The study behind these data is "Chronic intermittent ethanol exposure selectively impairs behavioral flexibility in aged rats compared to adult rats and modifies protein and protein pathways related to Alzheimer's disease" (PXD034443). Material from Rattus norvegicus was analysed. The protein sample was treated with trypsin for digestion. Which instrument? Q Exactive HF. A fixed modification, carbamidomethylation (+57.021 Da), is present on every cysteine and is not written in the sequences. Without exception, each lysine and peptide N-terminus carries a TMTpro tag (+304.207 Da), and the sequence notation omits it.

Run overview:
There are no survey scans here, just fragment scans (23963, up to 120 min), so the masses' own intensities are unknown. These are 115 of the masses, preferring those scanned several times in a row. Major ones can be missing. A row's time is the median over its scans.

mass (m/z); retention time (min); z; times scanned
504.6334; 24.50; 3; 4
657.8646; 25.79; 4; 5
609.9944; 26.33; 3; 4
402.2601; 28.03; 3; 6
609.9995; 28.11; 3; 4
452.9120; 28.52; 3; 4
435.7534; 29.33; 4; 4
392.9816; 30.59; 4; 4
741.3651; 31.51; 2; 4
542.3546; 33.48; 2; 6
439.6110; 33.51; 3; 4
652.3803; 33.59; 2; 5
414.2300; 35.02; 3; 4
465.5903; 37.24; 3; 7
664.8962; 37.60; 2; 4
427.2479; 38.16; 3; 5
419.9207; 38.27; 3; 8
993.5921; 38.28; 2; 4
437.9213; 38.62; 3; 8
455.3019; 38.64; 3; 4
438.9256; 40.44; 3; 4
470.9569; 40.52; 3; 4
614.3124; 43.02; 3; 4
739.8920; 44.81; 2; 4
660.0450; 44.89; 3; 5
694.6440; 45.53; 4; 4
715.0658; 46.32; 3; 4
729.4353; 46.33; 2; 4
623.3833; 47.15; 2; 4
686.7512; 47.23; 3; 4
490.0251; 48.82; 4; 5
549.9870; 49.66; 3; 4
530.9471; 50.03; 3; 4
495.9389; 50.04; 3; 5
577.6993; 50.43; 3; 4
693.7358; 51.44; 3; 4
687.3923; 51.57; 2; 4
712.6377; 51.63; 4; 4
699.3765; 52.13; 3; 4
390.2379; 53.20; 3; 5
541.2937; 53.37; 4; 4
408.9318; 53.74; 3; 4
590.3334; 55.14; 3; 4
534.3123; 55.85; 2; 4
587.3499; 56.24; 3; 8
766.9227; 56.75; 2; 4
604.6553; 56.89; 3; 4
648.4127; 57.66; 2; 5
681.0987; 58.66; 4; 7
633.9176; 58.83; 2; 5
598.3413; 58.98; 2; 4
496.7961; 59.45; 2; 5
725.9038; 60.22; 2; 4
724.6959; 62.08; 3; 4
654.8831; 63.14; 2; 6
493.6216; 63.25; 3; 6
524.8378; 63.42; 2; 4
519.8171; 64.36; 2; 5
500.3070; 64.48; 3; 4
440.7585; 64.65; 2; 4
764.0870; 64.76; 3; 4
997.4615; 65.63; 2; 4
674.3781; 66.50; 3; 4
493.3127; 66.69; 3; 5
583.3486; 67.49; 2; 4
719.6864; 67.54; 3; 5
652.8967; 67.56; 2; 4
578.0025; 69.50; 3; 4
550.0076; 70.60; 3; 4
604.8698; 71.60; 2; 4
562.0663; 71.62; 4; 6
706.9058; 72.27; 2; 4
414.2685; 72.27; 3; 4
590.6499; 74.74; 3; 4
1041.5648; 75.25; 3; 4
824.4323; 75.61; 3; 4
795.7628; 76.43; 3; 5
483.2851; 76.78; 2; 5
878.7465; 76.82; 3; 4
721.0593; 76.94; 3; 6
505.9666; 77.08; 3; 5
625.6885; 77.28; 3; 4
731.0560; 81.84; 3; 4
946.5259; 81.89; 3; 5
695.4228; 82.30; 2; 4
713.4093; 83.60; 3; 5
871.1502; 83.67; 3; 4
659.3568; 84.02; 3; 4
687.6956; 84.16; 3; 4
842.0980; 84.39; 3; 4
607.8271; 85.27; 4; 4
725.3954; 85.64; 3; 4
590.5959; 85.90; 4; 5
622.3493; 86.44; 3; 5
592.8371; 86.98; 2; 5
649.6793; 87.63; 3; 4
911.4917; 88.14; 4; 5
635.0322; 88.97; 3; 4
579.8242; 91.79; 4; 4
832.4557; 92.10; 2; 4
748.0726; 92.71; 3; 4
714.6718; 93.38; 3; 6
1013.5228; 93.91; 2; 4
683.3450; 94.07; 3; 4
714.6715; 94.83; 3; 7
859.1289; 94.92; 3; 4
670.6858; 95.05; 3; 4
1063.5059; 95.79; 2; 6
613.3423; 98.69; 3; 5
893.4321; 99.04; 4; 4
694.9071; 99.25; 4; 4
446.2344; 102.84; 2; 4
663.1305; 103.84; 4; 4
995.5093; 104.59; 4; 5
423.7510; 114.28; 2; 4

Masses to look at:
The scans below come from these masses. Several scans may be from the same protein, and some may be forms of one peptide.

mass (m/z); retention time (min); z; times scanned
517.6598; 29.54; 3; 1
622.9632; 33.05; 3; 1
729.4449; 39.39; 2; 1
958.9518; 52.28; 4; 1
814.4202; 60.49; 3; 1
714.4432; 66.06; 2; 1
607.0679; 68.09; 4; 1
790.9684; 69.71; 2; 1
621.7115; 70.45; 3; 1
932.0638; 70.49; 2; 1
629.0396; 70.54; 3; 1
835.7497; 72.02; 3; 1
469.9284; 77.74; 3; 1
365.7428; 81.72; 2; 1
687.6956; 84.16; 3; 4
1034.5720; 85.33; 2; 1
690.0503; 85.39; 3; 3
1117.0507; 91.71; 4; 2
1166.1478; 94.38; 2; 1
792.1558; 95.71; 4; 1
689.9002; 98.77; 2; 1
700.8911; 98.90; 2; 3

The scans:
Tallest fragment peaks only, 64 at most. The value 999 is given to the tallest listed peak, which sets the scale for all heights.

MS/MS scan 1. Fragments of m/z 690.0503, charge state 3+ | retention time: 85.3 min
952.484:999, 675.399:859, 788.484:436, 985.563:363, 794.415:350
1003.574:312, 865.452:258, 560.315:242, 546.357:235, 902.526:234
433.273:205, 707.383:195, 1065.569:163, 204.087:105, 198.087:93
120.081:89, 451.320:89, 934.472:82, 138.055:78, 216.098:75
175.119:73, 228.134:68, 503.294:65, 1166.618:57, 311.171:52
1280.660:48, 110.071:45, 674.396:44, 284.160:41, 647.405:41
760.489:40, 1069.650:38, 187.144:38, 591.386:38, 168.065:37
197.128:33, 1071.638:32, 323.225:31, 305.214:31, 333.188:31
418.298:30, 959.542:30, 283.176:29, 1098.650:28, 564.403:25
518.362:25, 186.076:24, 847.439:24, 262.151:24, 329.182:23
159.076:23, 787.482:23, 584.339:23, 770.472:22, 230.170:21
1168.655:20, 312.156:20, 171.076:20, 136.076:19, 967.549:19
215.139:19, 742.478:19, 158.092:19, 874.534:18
Best hit: QIEINTISASFGGLASR, probability 0.99
Source protein: Glutathione synthetase (Gss, P46413)
Annotation: y1 +R at 175.119; y2 +S at 262.151; y3 +A at 333.188; y5 +GL at 503.294; y6 +G at 560.315; y7 +F at 707.383; y8 +S at 794.415; y9 +A at 865.452; y10 +S at 952.484; y11 +I at 1065.569; y12 +T at 1166.618; y13 +N at 1280.660; b1 +Q at 433.273; b2 +I at 546.357; b3 +E at 675.399; b4 +I at 788.484; b5 +N at 902.526; b6 +T at 1003.574; y1-NH3 at 158.092; y9-H2O at 847.439; y10-H2O at 934.472; b4-H2O at 770.472; b6-H2O at 985.563; b7-H2O at 1098.650; a2 at 518.362; a3 at 647.405; a4 at 760.489; a5 at 874.534; int SA at 159.076; int TI-CO at 187.144; int TI-H2O at 197.128; int NT-H2O at 198.087; int TI at 215.139; int NT at 216.098; int IN at 228.134; int INT-H2O at 311.171; int INT at 329.182; imm(F) at 120.081; cleaved tag at 305.214

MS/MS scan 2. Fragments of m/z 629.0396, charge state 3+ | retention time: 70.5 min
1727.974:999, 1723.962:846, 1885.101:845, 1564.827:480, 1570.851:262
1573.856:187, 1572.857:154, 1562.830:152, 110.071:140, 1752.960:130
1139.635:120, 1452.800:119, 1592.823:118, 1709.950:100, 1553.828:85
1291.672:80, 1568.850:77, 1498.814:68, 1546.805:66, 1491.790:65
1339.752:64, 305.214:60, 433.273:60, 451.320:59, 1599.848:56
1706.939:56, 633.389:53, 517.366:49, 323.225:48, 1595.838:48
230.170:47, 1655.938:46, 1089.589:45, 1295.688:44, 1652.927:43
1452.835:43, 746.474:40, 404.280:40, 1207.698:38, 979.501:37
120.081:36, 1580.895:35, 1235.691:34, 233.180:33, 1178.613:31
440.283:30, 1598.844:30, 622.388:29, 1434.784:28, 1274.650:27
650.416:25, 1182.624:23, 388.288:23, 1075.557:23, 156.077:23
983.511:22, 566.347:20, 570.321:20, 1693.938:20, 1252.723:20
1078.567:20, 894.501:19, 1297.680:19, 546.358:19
Best hit: QLSLPLQEAQK with a sodium ion in place of a proton (+21.982 Da); the site is not settled, probability 0.40
Source protein: AP-2 complex subunit alpha (Ap2a1, A0A8I6A4J2), if the peptide is right
Annotation: y1 +K at 451.320; y3 +AQ at 650.416; y7 at 1139.635; y7^2 at 570.321; y8 +L at 1252.723; y9 +S at 1339.752; y10 +L at 1452.835; b1 +Q at 433.273; b2 +L at 546.358; b3 +S at 633.389; b4 +L at 746.474; b8 at 1235.691; b10 +AQ at 1434.784; a8 at 1207.698; p at 1885.101; cleaved tag at 305.214

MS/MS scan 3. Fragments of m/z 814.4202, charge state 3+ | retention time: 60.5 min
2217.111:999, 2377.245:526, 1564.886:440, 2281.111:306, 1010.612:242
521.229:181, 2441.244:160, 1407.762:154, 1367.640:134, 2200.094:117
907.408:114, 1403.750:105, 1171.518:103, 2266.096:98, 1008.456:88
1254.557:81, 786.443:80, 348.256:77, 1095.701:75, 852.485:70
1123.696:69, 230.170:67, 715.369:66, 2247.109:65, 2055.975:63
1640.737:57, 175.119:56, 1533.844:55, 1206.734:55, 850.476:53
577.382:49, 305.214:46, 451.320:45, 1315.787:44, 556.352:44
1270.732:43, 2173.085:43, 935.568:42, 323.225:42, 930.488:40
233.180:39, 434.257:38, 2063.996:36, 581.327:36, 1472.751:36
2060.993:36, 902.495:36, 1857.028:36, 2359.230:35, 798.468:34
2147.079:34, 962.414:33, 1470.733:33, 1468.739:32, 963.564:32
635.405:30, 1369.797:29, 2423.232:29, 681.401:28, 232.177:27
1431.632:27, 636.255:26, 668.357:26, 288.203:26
Best hit: KGTDIM(ox)YTGTLDCWR, probability 0.99
Source protein: ADP/ATP translocase 2 (Slc25a5, Q09073)
Annotation: y1 +R at 175.119; y3 +CW at 521.229; y4 +D at 636.255; y7 +GTL at 907.408; y8 +T at 1008.456; y9 +Y at 1171.518; y11 +IM(ox) at 1431.632; b4 at 1010.612; b5 +I at 1123.696; b6 +M(ox) at 1270.732; y10-CH4SO at 1254.557; y11-CH4SO at 1367.640; y14-CH4SO at 1640.737; b6-CH4SO at 1206.734; b7-CH4SO at 1369.797; b12-CH4SO at 1857.028; a5 at 1095.701; p at 2441.244; cleaved tag at 305.214

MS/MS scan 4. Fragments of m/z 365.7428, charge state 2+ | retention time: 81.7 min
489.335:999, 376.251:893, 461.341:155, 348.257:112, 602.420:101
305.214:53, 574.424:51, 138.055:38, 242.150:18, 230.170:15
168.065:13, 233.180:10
Best hit: unknown

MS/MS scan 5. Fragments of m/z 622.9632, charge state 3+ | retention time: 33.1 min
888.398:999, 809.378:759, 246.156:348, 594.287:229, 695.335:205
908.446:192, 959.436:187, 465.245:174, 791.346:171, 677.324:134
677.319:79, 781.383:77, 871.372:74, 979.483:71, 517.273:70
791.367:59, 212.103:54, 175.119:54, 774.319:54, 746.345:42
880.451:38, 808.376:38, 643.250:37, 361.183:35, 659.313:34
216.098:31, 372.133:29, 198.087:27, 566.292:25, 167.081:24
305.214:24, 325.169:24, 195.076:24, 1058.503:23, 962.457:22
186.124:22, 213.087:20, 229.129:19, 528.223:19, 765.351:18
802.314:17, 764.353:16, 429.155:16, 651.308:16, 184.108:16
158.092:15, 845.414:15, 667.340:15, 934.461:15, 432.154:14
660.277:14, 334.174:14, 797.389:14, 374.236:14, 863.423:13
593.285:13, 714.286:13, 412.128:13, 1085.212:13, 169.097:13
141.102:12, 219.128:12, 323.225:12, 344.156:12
Best hit: CETNVAPNCGVDAR, probability 0.99
Source protein: Protein kinase C epsilon type (Prkce, P09216)
Annotation: y1 +R at 175.119; y2 +A at 246.156; y3 +D at 361.183; y5 +GV at 517.273; y7 +NC at 791.346; y8 +P at 888.398; y9 +A at 959.436; y10 +V at 1058.503; b1 +C at 465.245; b2 +E at 594.287; b3 +T at 695.335; b4 +N at 809.378; b5 +V at 908.446; b6 +A at 979.483; y1-NH3 at 158.092; y2-NH3 at 229.129; y3-NH3 at 344.156; y6-NH3 at 660.277; y7-NH3 at 774.319; y8-NH3 at 871.372; b3-H2O at 677.324; b4-H2O at 791.367; b6-NH3 at 962.457; a2 at 566.292; a3 at 667.340; a4 at 781.383; a5 at 880.451; int AP-CO at 141.102; int AP at 169.097; int PN-CO at 184.108; int TN-H2O at 198.087; int PN at 212.103; int TN at 216.098; int PNC at 372.133; int PNCG at 429.155; int CGVD at 432.154; int PNCGV at 528.223; int PNCGVD at 643.250; cleaved tag at 305.214

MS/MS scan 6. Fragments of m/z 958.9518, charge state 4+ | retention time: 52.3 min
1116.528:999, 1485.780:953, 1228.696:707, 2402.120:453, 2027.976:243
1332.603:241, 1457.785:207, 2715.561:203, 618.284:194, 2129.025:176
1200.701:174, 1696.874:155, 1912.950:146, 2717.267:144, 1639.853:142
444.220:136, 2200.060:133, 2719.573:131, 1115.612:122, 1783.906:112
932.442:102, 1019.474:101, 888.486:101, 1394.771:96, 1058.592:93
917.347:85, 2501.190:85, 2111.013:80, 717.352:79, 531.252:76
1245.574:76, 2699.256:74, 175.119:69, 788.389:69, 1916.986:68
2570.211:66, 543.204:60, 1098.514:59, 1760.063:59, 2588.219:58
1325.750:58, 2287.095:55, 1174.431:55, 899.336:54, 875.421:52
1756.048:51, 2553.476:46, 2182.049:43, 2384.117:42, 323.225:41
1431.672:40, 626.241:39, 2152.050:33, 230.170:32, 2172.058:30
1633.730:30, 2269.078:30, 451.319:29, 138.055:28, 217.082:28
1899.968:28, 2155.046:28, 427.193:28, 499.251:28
Best hit: SAGRPDAVGLPCPGGSEDTASDVSEPSGSAVSSPGDR, probability 0.99
Source protein: Dihydropyrimidinase-related protein 1 (Crmp1, A0A8I6A2Y7)
Annotation: y1 +R at 175.119; y4 +PGD at 444.220; y5 +S at 531.252; y6 +S at 618.284; y7 +V at 717.352; y8 +A at 788.389; y9 +S at 875.421; y10 +G at 932.442; y11 +S at 1019.474; y12 +P at 1116.528; y13 +E at 1245.574; y14 +S at 1332.603; y15 +V at 1431.672; y17 +SD at 1633.730; b6 at 888.486; b8 +AV at 1058.592; b9 +G at 1115.612; b10 +L at 1228.696; b11 +P at 1325.750; b12 +C at 1485.780; b14 +PG at 1639.853; b15 +G at 1696.874; b16 +S at 1783.906; b17 +E at 1912.950; b18 +D at 2027.976; b19 +T at 2129.025; b20 +A at 2200.060; b21 +S at 2287.095; b22 +D at 2402.120; b23 +V at 2501.190; b24 +S at 2588.219; b25 +E at 2717.267; y4-NH3 at 427.193; y12-H2O at 1098.514; b19-H2O at 2111.013; b20-H2O at 2182.049; b21-H2O at 2269.078; b22-H2O at 2384.117; b24-H2O at 2570.211; b25-H2O at 2699.256; a10 at 1200.701; a12 at 1457.785; a20 at 2172.058; int SE at 217.082; int PSGSAV at 499.251; int PGGSED at 543.204

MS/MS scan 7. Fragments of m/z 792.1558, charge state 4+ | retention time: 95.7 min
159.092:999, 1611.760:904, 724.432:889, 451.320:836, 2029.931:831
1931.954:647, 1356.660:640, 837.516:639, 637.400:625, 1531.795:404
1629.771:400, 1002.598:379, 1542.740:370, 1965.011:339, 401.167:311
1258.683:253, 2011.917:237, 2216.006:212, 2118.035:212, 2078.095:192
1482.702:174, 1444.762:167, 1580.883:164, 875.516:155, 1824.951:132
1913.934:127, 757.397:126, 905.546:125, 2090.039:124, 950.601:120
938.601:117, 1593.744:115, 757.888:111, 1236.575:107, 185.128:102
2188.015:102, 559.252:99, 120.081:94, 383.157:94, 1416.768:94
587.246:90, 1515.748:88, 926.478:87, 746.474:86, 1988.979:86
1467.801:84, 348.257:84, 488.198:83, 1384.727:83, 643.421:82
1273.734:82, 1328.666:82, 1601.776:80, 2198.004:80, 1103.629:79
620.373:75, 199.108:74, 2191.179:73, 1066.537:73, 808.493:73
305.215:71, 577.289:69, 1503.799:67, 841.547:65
Best hit: RLS(ph)NASASGQWSPTSDWILSWK, probability 0.35; or RLSNAS(ph)ASGQWSPTSDWILSWK, probability 0.30; or RLSNASAS(ph)GQWSPTSDWILSWK, probability 0.20
Source protein: HID1 domain containing (Hid1, D4A0C3)
Annotation, assuming the first: y1 +K at 451.320; y2 +W at 637.400; y3 +S at 724.432; y4 +L at 837.516; y5 +I at 950.601; b5 at 926.478; b10 at 1356.660; b11 +W at 1542.740; b12 +S at 1629.771; b16 at 2029.931; b17 +W at 2216.006; y2-NH3 at 620.373; b3-H3PO4 at 643.421; b7-H2O at 1066.537; b8-H2O^2 at 577.289; b10-H3PO4 at 1258.683; b11-H3PO4 at 1444.762; b12-H3PO4 at 1531.795; b12-H2O at 1611.760; b16-H3PO4 at 1931.954; b16-H2O at 2011.917; b17-H3PO4 at 2118.035; b17-H2O at 2198.004; a10 at 1328.666; a12 at 1601.776; a17 at 2188.015; int PT at 199.108; int PTSD at 401.167; int PTSDW at 587.246; imm(W) at 159.092; cleaved tag at 305.215

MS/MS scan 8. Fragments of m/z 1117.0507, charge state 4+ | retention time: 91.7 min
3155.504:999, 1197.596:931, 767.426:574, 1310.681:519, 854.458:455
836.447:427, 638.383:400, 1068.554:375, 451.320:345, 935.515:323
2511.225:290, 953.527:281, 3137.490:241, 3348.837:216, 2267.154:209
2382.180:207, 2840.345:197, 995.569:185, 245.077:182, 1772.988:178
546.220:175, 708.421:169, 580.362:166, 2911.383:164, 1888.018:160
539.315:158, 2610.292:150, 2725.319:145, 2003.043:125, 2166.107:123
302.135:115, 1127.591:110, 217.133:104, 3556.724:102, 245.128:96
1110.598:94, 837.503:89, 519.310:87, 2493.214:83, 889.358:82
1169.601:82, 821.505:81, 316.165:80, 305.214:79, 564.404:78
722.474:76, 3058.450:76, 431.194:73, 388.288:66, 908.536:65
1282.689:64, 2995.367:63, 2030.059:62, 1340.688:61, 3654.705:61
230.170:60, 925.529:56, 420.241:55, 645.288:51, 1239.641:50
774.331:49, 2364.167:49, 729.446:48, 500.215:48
Best hit: SFVESVDEIPFADDVEDTYDDKTEDSSLQEK, probability 0.99
Source protein: F-actin monooxygenase (Mical3, A0A8I6A4K7)
Annotation: y1 +K at 451.320; y2 +E at 580.362; y3 +Q at 708.421; y4 +L at 821.505; y5 +S at 908.536; y6 +S at 995.569; y7 +D at 1110.598; y8 +E at 1239.641; y9 +T at 1340.688; y10 +K at 1772.988; y11 +D at 1888.018; y12 +D at 2003.043; y13 +Y at 2166.107; y14 +T at 2267.154; y15 +D at 2382.180; y16 +E at 2511.225; y17 +V at 2610.292; y18 +D at 2725.319; y19 +D at 2840.345; y20 +A at 2911.383; y21 +F at 3058.450; y22 +P at 3155.504; b2 +SF at 539.315; b3 +V at 638.383; b4 +E at 767.426; b5 +S at 854.458; b6 +V at 953.527; b7 +D at 1068.554; b8 +E at 1197.596; b9 +I at 1310.681; y15-H2O at 2364.167; y16-H2O at 2493.214; y22-H2O at 3137.490; b5-H2O at 836.447; b6-H2O at 935.515; a6 at 925.529; a8 at 1169.601; a9 at 1282.689; int PF-CO at 217.133; int DE at 245.077; int PF at 245.128; int SVD at 302.135; int PFA at 316.165; int PFAD at 431.194; int PFADD at 546.220; int PFADDV at 645.288; cleaved tag at 305.214

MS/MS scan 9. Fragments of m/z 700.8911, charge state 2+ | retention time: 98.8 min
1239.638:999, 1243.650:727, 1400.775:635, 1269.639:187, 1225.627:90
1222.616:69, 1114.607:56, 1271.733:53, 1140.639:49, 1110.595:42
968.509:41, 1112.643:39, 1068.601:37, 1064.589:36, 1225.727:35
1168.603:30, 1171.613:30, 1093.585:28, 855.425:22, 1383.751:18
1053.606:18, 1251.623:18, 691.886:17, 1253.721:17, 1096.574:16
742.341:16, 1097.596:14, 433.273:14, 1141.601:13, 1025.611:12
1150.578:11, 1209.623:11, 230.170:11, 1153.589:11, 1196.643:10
Best hit: no confident match

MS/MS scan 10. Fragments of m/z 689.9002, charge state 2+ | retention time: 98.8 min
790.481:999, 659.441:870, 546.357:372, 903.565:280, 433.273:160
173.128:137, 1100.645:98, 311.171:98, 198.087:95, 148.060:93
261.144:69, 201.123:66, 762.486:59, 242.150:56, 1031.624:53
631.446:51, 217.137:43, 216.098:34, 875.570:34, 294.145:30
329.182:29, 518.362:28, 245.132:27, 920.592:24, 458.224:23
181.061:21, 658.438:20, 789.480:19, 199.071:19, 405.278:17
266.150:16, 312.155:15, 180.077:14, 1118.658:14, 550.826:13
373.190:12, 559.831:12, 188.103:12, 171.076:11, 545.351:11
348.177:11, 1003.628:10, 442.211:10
Best hit: QLLMLQSLE, probability 0.99
Source protein: AP-2 complex subunit sigma (Ap2s1, P62744)
Annotation: y1 +E at 148.060; y2 +L at 261.144; y3 +S at 348.177; b1 +Q at 433.273; b2 +L at 546.357; b3 +L at 659.441; b4 +M at 790.481; b5 +L at 903.565; b6 +Q at 1031.624; b7 +S at 1118.658; y4-H2O at 458.224; b7-H2O at 1100.645; a1 at 405.278; a2 at 518.362; a3 at 631.446; a4 at 762.486; a5 at 875.570; a6 at 1003.628; int SL-CO at 173.128; int QS-CO at 188.103; int QS-H2O at 198.087; int SL at 201.123; int QS at 216.098; int LM-CO at 217.137; int LQ at 242.150; int LM at 245.132; int LQS-H2O at 311.171; int LQS at 329.182; int MLQ at 373.190

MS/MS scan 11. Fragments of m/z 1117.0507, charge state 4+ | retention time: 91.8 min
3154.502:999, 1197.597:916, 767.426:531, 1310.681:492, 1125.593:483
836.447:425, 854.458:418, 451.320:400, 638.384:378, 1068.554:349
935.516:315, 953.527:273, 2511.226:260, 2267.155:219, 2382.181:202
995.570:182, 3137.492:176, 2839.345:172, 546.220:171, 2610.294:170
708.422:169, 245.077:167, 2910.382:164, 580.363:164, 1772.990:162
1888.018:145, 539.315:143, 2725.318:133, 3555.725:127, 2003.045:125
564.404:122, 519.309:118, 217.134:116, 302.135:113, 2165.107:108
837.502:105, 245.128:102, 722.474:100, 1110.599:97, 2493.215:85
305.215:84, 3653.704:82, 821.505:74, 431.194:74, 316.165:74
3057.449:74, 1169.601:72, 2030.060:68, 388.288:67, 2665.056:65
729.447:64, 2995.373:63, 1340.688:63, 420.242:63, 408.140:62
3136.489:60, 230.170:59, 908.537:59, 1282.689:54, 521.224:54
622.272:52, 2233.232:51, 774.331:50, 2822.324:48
Same precursor as scan 8 and at about the same time. The peaks in common include that scan's y10, y11, y12, y14, y15, y16, y17 and y18.
Best hit: SFVESVDEIPFADDVEDTYDDKTEDSSLQEK, probability 0.99
Source protein: F-actin monooxygenase (Mical3, A0A8I6A4K7)
Annotation: y1 +K at 451.320; y2 +E at 580.363; y3 +Q at 708.422; y4 +L at 821.505; y5 +S at 908.537; y6 +S at 995.570; y7 +D at 1110.599; y9 +TE at 1340.688; y10 +K at 1772.990; y11 +D at 1888.018; y12 +D at 2003.045; y14 +TY at 2267.155; y15 +D at 2382.181; y16 +E at 2511.226; y17 +V at 2610.294; y18 +D at 2725.318; b2 +SF at 539.315; b3 +V at 638.384; b4 +E at 767.426; b5 +S at 854.458; b6 +V at 953.527; b7 +D at 1068.554; b8 +E at 1197.597; b9 +I at 1310.681; y16-H2O at 2493.215; y19-H2O at 2822.324; y22-H2O at 3137.492; b5-H2O at 836.447; b6-H2O at 935.516; a8 at 1169.601; a9 at 1282.689; int PF-CO at 217.134; int DE at 245.077; int PF at 245.128; int SVD at 302.135; int PFA at 316.165; int PFAD at 431.194; int PFADD at 546.220; cleaved tag at 305.215

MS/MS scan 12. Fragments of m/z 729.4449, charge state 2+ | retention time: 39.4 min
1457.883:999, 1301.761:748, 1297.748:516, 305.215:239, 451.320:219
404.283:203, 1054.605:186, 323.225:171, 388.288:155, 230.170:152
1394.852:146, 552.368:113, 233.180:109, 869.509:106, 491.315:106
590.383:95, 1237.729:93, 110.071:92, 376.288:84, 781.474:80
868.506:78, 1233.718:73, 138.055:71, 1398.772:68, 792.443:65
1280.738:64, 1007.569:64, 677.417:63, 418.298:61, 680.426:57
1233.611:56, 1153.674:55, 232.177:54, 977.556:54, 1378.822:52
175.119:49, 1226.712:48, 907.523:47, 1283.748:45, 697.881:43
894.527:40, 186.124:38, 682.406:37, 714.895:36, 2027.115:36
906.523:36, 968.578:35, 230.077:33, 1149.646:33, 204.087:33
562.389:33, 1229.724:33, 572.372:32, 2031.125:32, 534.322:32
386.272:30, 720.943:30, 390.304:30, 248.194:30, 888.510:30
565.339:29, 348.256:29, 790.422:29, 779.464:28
Best hit: VSVSTQTK, probability 0.99
Source protein: Zinc finger MYND domain-containing protein 11 (Zmynd11, F7FKH2)
Annotation: y1 +K at 451.320; y2 +T at 552.368; y3 +Q at 680.426; y4 +T at 781.474; y5 +S at 868.506; y7 +SV at 1054.605; b1 +V at 404.283; b2 +S at 491.315; b3 +V at 590.383; b4 +S at 677.417; b6 +TQ at 906.523; b7 +T at 1007.569; b3-H2O at 572.372; b6-H2O at 888.510; a1 at 376.288; a3 at 562.389; p at 1457.883; cleaved tag at 305.215

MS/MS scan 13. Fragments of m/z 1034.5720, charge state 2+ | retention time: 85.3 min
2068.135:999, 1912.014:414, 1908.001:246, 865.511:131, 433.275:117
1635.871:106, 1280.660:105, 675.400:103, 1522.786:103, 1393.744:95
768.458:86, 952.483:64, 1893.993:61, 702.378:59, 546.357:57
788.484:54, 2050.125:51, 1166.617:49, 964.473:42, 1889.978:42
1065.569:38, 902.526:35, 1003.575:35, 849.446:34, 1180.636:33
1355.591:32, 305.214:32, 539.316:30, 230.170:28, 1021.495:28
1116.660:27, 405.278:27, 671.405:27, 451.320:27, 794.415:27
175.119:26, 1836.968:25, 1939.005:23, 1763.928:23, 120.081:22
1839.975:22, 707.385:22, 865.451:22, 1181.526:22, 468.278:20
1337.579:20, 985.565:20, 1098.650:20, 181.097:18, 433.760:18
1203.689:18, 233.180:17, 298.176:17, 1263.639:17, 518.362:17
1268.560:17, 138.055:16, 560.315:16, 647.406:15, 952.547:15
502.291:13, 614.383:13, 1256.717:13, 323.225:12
The same neutral mass as scan 1, at another charge and at about the same time. The peaks in common include scan 1's y6, y7, y8, y9, y10, y11, y12 and y13.
Best hit: QIEINTISASFGGLASR, probability 0.99
Source protein: Glutathione synthetase (Gss, P46413)
Annotation: y1 +R at 175.119; y6 at 560.315; y7 +F at 707.385; y8 +S at 794.415; y9 +A at 865.451; y10 +S at 952.483; y11 +I at 1065.569; y12 +T at 1166.617; y13 +N at 1280.660; y14 +I at 1393.744; y15 +E at 1522.786; y16 +I at 1635.871; b1 +Q at 433.275; b2 +I at 546.357; b3 +E at 675.400; b4 +I at 788.484; b5 +N at 902.526; b6 +T at 1003.575; b7 +I at 1116.660; b8 +S at 1203.689; y13-NH3 at 1263.639; b6-H2O at 985.565; b7-H2O at 1098.650; b9-H2O at 1256.717; a1 at 405.278; a2 at 518.362; a3 at 647.406; p at 2068.135; imm(F) at 120.081; cleaved tag at 305.214

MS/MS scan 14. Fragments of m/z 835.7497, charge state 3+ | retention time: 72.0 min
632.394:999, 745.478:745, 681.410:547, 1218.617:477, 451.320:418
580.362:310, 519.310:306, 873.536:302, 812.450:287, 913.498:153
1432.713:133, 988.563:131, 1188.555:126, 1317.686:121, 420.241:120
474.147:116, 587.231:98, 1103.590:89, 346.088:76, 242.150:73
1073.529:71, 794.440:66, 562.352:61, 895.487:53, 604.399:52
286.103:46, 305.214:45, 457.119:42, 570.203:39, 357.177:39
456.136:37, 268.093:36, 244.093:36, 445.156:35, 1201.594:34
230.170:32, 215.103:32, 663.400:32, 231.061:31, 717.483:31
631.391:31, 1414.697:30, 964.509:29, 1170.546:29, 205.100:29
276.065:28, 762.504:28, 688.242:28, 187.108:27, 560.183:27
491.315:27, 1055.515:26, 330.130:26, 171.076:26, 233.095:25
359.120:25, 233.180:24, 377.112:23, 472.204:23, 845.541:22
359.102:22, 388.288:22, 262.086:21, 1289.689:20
Best hit: DVILQDDDVDCTMTEK, probability 0.99
Source protein: Protein kinase C epsilon type (Prkce, P09216)
Annotation: y1 +K at 451.320; y2 +E at 580.362; y3 +T at 681.410; y4 +M at 812.450; y5 +T at 913.498; y6 +C at 1073.529; y7 +D at 1188.555; b1 +D at 420.241; b2 +V at 519.310; b3 +I at 632.394; b4 +L at 745.478; b5 +Q at 873.536; b6 +D at 988.563; b7 +D at 1103.590; b8 +D at 1218.617; b9 +V at 1317.686; b10 +D at 1432.713; y2-H2O at 562.352; y3-H2O at 663.400; y4-H2O at 794.440; y5-H2O at 895.487; y6-H2O at 1055.515; y7-H2O at 1170.546; b8-NH3 at 1201.594; b10-H2O at 1414.697; a2 at 491.315; a3 at 604.399; a4 at 717.483; a5 at 845.541; a9 at 1289.689; int DV-CO at 187.108; int TM-CO at 205.100; int DV at 215.103; int DD at 231.061; int TM at 233.095; int LQ at 242.150; int QD at 244.093; int CT at 262.086; int DC at 276.065; int DDV at 330.130; int DDD at 346.088; int LQD at 357.177; int DCT-H2O at 359.102; int QDD at 359.120; int DCT at 377.112; int DDDV at 445.156; int LQDD at 472.204; int QDDD at 474.147; cleaved tag at 305.214

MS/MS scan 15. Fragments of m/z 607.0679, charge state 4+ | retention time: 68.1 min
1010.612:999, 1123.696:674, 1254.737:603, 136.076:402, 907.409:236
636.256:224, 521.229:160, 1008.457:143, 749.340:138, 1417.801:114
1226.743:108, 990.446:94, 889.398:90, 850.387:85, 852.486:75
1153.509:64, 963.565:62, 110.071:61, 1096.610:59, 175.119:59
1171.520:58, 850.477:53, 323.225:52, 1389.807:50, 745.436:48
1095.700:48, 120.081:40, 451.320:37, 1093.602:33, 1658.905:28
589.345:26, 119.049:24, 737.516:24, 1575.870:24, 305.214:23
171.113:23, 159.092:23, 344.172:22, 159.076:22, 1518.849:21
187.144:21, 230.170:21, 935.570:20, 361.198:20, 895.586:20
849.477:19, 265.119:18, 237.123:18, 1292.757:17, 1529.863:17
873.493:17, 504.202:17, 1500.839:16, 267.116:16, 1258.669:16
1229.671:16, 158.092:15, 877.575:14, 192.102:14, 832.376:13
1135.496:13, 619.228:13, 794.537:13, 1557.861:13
Compared with scan 3, this peptide measures about 16.00 Da lighter. The peaks in common include scan 3's b4, b5, y1, y3, y4, y7, y8 and y9. Moved by the same mass: that scan's b6 to 1254.737.
Best hit: KGTDIMYTGTLDCWR, probability 0.99
Source protein: ADP/ATP translocase 2 (Slc25a5, Q09073)
Annotation: y1 +R at 175.119; y2 +W at 361.198; y3 +C at 521.229; y4 +D at 636.256; y5 +L at 749.340; y6 +T at 850.387; y7 +G at 907.409; y8 +T at 1008.457; y9 +Y at 1171.520; b1 +K at 737.516; b2 +G at 794.537; b3 +T at 895.586; b4 +D at 1010.612; b5 +I at 1123.696; b6 +M at 1254.737; b7 +Y at 1417.801; b8 +T at 1518.849; b9 +G at 1575.870; y1-NH3 at 158.092; y2-NH3 at 344.172; y3-NH3 at 504.202; y4-NH3 at 619.228; y6-H2O at 832.376; y7-H2O at 889.398; y8-H2O at 990.446; y9-H2O at 1153.509; b3-H2O at 877.575; b8-H2O at 1500.839; b9-H2O at 1557.861; b10-H2O at 1658.905; a5 at 1095.700; a6 at 1226.743; a7 at 1389.807; int GT at 159.076; int YT-CO at 237.123; int YT at 265.119; imm(Y) at 136.076; imm(W) at 159.092; cleaved tag at 305.214

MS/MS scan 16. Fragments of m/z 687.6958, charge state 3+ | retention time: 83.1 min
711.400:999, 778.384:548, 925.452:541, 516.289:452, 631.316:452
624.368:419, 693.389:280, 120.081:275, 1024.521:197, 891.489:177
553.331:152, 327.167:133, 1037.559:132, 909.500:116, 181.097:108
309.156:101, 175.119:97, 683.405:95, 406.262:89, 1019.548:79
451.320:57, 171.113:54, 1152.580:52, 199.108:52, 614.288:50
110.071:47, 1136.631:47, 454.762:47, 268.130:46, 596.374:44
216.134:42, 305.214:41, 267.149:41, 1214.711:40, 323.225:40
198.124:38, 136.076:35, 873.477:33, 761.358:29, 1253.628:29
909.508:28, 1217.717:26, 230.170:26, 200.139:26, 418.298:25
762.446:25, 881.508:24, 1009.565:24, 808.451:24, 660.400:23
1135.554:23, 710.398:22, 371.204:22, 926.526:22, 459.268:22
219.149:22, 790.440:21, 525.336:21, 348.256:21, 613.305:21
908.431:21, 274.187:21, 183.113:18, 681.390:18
Best hit: TFASPTQVFFDGANVR, probability 0.99
Source protein: ATP synthase F(1) complex subunit delta, mitochondrial (Atp5f1d, P35434)
Annotation: y1 +R at 175.119; y2 +V at 274.187; y4 +AN at 459.268; y5 +G at 516.289; y6 +D at 631.316; y7 +F at 778.384; y8 +F at 925.452; y9 +V at 1024.521; y10 +Q at 1152.580; y11 +T at 1253.628; b1 +T at 406.262; b2 +F at 553.331; b3 +A at 624.368; b4 +S at 711.400; b5 +P at 808.451; b6 +T at 909.500; b7 +Q at 1037.559; b8 +V at 1136.631; y3-NH3 at 371.204; y6-H2O at 613.305; y6-NH3 at 614.288; y7-NH3 at 761.358; y8-NH3 at 908.431; y10-NH3 at 1135.554; b4-H2O at 693.389; b5-H2O at 790.440; b6-H2O at 891.489; b7-H2O at 1019.548; a2 at 525.336; a3 at 596.374; a4 at 683.405; a6 at 881.508; a7 at 1009.565; int PT-CO at 171.113; int PT-H2O at 181.097; int PT at 199.108; int PTQ-H2O at 309.156; int PTQ at 327.167; imm(F) at 120.081; cleaved tag at 305.214

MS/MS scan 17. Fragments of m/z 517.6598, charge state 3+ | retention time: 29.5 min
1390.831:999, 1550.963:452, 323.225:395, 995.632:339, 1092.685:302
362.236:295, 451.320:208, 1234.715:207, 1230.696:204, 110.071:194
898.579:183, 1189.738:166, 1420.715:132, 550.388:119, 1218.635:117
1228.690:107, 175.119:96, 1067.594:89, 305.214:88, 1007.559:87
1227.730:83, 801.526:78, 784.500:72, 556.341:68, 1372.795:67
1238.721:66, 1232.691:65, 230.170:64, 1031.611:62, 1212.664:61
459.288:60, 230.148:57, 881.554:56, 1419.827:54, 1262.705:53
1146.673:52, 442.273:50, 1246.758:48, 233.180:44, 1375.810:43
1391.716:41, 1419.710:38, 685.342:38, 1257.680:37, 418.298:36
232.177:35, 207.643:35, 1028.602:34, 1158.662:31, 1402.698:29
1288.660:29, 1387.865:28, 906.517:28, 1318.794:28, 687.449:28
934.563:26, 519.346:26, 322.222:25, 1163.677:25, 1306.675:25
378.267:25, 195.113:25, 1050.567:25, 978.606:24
Best hit: GPPPPPPKR, probability 0.99
Source protein: Caskin-1 (Caskin1, Q8VHK2)
Annotation: y1 +R at 175.119; y4 +PPK at 801.526; y5 +P at 898.579; y6 +P at 995.632; y7 +P at 1092.685; y8 +P at 1189.738; b1 +G at 362.236; b2 +P at 459.288; b3 +P at 556.341; y3-NH3 at 687.449; y4-NH3 at 784.500; y5-NH3 at 881.554; y6-NH3 at 978.606; p at 1550.963; cleaved tag at 305.214

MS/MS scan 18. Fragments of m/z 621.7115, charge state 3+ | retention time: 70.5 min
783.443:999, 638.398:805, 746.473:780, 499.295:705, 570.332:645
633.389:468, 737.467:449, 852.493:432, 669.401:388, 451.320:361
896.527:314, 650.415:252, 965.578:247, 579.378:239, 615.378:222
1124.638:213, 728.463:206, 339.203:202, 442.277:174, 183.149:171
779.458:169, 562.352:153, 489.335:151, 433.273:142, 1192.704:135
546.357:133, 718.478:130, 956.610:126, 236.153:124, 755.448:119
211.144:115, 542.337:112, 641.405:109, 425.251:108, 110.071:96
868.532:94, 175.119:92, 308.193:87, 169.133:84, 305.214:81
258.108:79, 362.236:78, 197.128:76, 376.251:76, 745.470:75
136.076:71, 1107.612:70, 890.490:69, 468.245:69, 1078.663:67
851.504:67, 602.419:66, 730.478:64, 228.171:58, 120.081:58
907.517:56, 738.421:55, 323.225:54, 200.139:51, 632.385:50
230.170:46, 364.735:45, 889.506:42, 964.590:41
Best hit: QLSLPLQEAQK, probability 0.99
Source protein: AP-2 complex subunit alpha (Ap2a1, A0A8I6A4J2)
Annotation: y1 +K at 451.320; y2 +Q at 579.378; y3 +A at 650.415; y4 +E at 779.458; y5 +Q at 907.517; b1 +Q at 433.273; b2 +L at 546.357; b3 +S at 633.389; b4 +L at 746.473; b6 +PL at 956.610; y2-NH3 at 562.352; y5-H2O at 889.506; y5-NH3 at 890.490; b3-H2O at 615.378; b4-H2O at 728.463; a4 at 718.478; int PLQ at 339.203; int PLQE at 468.245; cleaved tag at 305.214

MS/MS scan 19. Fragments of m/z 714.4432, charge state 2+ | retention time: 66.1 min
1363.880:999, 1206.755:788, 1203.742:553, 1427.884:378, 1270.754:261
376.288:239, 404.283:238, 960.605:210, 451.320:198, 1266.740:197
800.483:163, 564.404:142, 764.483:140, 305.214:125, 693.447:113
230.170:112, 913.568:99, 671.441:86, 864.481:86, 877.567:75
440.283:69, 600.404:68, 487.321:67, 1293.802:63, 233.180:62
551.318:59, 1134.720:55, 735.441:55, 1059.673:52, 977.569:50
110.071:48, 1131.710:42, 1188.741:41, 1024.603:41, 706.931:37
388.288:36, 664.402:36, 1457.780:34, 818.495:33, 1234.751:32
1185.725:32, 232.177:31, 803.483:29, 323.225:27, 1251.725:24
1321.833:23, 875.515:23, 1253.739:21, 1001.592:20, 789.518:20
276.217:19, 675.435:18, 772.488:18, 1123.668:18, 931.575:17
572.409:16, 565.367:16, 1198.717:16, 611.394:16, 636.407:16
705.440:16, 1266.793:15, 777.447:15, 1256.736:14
Best hit: VM(ox)LAELK, probability 0.99
Source protein: Protein kinase C epsilon type (Prkce, P09216)
Annotation: y1 +K at 451.320; y2 +L at 564.404; y3 +E at 693.447; y4 +A at 764.483; y5 +L at 877.567; y6 +M(ox) at 1024.603; b1 +V at 404.283; b2 +M(ox) at 551.318; b3 +L at 664.402; b4 +A at 735.441; b5 +E at 864.481; b6 +L at 977.569; y3-H2O at 675.435; y6-CH4SO at 960.605; b2-CH4SO at 487.321; b3-CH4SO at 600.404; b4-CH4SO at 671.441; b5-CH4SO at 800.483; b6-CH4SO at 913.568; a1 at 376.288; a3 at 636.407; p-H2O^2 at 705.440; p at 1427.884; cleaved tag at 305.214

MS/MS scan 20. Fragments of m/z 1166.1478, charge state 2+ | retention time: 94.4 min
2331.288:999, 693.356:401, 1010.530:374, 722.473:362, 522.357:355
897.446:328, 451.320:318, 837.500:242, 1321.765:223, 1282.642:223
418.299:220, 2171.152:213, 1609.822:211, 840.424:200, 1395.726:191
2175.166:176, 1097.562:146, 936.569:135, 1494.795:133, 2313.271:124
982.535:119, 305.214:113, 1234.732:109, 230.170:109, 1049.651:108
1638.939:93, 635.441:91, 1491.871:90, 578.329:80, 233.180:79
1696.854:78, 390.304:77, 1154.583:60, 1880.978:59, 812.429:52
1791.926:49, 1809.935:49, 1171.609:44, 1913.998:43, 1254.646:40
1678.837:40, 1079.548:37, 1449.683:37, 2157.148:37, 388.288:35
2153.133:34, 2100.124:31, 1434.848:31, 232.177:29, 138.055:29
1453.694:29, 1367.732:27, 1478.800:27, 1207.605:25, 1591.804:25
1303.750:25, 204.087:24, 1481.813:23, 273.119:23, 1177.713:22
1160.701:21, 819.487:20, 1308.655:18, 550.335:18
Best hit: LCDFGISGQLVDSIAK, probability 0.99
Source protein: mitogen-activated protein kinase kinase (Map2k4, A0ABK0L269)
Annotation: y1 +K at 451.320; y2 +A at 522.357; y3 +I at 635.441; y4 +S at 722.473; y5 +D at 837.500; y6 +V at 936.569; y7 +L at 1049.651; y8 +Q at 1177.713; y9 +G at 1234.732; y10 +S at 1321.765; y11 +I at 1434.848; y12 +G at 1491.871; y13 +F at 1638.939; y15 +CD at 1913.998; b1 +L at 418.299; b2 +C at 578.329; b3 +D at 693.356; b4 +F at 840.424; b5 +G at 897.446; b6 +I at 1010.530; b7 +S at 1097.562; b8 +G at 1154.583; b9 +Q at 1282.642; b10 +L at 1395.726; b11 +V at 1494.795; b12 +D at 1609.822; b13 +S at 1696.854; b14 +I at 1809.935; b15 +A at 1880.978; y5-H2O at 819.487; y10-H2O at 1303.750; b7-H2O at 1079.548; b12-H2O at 1591.804; b13-H2O at 1678.837; b14-H2O at 1791.926; a1 at 390.304; a2 at 550.335; a4 at 812.429; a6 at 982.535; a9 at 1254.646; a10 at 1367.732; p at 2331.288; int SGQ at 273.119; cleaved tag at 305.214

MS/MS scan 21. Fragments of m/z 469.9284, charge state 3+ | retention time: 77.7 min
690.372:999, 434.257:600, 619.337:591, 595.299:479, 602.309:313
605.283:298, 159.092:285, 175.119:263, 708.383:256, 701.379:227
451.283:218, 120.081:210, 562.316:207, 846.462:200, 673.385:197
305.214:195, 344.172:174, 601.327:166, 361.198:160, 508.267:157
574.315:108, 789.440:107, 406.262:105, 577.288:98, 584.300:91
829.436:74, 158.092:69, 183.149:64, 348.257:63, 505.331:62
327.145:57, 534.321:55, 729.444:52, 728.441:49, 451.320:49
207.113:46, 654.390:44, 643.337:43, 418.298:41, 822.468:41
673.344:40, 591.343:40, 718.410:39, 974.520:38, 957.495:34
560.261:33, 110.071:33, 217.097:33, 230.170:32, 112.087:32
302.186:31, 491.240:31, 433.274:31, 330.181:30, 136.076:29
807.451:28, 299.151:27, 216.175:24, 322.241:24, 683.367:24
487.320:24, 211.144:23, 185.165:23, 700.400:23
Best hit: EQGVLS(-h2o)FWR, probability 0.80
Source protein: ADP/ATP translocase 2 (Slc25a5, Q09073), if the peptide is right
Annotation: y1 +R at 175.119; y2 +W at 361.198; y3 +F at 508.267; y4 +S(-h2o) at 577.288; y5 +L at 690.372; y6 +V at 789.440; y7 +G at 846.462; y8 +Q at 974.520; b1 +E at 434.257; b2 +Q at 562.316; b3 +G at 619.337; b4 +V at 718.410; y1-NH3 at 158.092; y2-NH3 at 344.172; y3-NH3 at 491.240; y4-NH3 at 560.261; y5-NH3 at 673.344; y7-NH3 at 829.436; y8-NH3 at 957.495; b3-H2O at 601.327; b3-NH3 at 602.309; b4-H2O at 700.400; b4-NH3 at 701.379; a1 at 406.262; a2 at 534.321; a3 at 591.343; int S(-h2o)F at 217.097; int LS(-h2o)F at 330.181; imm(R-NH3) at 112.087; imm(F) at 120.081; imm(W) at 159.092; cleaved tag at 305.214

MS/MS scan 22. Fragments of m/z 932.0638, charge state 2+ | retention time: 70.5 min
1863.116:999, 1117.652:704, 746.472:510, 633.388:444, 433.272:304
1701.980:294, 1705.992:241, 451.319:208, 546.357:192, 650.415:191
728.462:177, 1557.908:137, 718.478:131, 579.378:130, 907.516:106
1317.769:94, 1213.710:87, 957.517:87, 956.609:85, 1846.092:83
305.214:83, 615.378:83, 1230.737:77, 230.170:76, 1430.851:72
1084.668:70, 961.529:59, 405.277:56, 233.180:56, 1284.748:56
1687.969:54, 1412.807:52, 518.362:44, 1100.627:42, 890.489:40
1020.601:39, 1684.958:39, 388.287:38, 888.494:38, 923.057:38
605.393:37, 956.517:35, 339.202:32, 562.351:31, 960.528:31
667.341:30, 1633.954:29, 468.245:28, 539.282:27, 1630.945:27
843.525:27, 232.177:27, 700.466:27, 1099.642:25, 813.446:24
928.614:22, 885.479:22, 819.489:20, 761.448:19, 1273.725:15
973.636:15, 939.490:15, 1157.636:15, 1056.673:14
Same neutral mass as scan 18, in a different charge state and at about the same time. Recurring here: scan 18's b2, b3, b4, b6, y1, y2, y3 and y5.
Best hit: QLSLPLQEAQK, probability 0.99
Source protein: AP-2 complex subunit alpha (Ap2a1, A0A8I6A4J2)
Annotation: y1 +K at 451.319; y2 +Q at 579.378; y3 +A at 650.415; y5 +QE at 907.516; y6 +L at 1020.601; y7 +P at 1117.652; y8 +L at 1230.737; y9 +S at 1317.769; y10 +L at 1430.851; b1 +Q at 433.272; b2 +L at 546.357; b3 +S at 633.388; b4 +L at 746.472; b5 +P at 843.525; b6 +L at 956.609; b7 +Q at 1084.668; b8 +E at 1213.710; b9 +A at 1284.748; b10 +Q at 1412.807; y2-NH3 at 562.351; y4-H2O at 761.448; y5-NH3 at 890.489; y7-H2O at 1099.642; y7-NH3 at 1100.627; b3-H2O at 615.378; b4-H2O at 728.462; a1 at 405.277; a2 at 518.362; a3 at 605.393; a4 at 718.478; a6 at 928.614; a7 at 1056.673; p-H2O^2 at 923.057; p at 1863.116; int PLQ at 339.202; int PLQE at 468.245; int PLQEA at 539.282; int PLQEAQ at 667.341; cleaved tag at 305.214

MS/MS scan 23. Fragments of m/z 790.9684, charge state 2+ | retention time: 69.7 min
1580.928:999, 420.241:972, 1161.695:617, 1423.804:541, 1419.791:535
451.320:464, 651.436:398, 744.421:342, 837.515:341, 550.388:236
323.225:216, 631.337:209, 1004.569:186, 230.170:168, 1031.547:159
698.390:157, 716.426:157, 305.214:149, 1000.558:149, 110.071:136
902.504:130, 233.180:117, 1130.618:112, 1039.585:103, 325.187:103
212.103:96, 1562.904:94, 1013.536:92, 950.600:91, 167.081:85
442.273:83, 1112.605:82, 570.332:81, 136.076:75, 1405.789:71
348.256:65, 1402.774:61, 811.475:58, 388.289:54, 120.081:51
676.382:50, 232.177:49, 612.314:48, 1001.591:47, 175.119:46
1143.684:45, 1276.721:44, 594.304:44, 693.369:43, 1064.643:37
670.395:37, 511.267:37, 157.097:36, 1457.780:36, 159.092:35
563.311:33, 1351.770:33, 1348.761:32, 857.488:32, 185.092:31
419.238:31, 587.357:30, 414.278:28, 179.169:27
Best hit: DPNLWTVK, probability 0.99
Source protein: Transcription elongation factor SPT5 (Supt5h, A0A8I5ZR84)
Annotation: y1 +K at 451.320; y2 +V at 550.388; y3 +T at 651.436; y4 +W at 837.515; y5 +L at 950.600; y6 +N at 1064.643; y7 +P at 1161.695; b1 +D at 420.241; b3 +PN at 631.337; b4 +L at 744.421; b6 +WT at 1031.547; b7 +V at 1130.618; y7-H2O at 1143.684; b6-H2O at 1013.536; b7-H2O at 1112.605; a4 at 716.426; p at 1580.928; int PN at 212.103; int PNL at 325.187; int PNLW at 511.267; int PNLWT at 612.314; imm(W) at 159.092; cleaved tag at 305.214

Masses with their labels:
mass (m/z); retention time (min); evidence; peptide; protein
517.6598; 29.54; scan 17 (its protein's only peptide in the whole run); GPPPPPPKR; Caskin1 (rests on one peptide)
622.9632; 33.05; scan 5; CETNVAPNCGVDAR; Prkce
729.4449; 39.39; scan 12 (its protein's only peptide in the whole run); VSVSTQTK; Zmynd11 (rests on one peptide)
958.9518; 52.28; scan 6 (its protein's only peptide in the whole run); SAGRPDAVGLPCPGGSEDTASDVSEPSGSAVSSPGDR; Crmp1 (rests on one peptide)
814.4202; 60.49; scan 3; KGTDIM(ox)YTGTLDCWR; Slc25a5
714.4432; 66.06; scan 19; VM(ox)LAELK; Prkce
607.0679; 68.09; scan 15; KGTDIMYTGTLDCWR; Slc25a5
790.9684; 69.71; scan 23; DPNLWTVK; Supt5h
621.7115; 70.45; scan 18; QLSLPLQEAQK; Ap2a1
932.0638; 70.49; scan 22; QLSLPLQEAQK; Ap2a1
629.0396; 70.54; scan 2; QLSLPLQEAQK, carrying a sodium ion in place of a proton (+21.982 Da) at an undetermined site (only a guess); Ap2a1, if the peptide is right
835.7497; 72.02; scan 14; DVILQDDDVDCTMTEK; Prkce
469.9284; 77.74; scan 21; EQGVLS(-h2o)FWR (uncertain); Slc25a5, if the peptide is right
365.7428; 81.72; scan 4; unassigned; -
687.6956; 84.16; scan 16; TFASPTQVFFDGANVR; Atp5f1d
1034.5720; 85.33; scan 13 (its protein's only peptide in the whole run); QIEINTISASFGGLASR; Gss (rests on one peptide)
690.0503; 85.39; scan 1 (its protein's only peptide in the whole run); QIEINTISASFGGLASR; Gss (rests on one peptide)
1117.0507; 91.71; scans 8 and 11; SFVESVDEIPFADDVEDTYDDKTEDSSLQEK; Mical3
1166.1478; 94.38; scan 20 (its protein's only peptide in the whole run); LCDFGISGQLVDSIAK; Map2k4 (rests on one peptide)
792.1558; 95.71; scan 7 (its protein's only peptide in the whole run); RLS(ph)NASASGQWSPTSDWILSWK (site uncertain); Hid1 (rests on one peptide)
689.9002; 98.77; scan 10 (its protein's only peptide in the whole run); QLLMLQSLE; Ap2s1 (rests on one peptide)
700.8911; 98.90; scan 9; unassigned; -

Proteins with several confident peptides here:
- Scans 5, 14 and 19: 3 peptides of Protein kinase C epsilon type (Prkce, P09216). These scans cover residues 284-297, 422-428 and 442-457 of its 737 residues.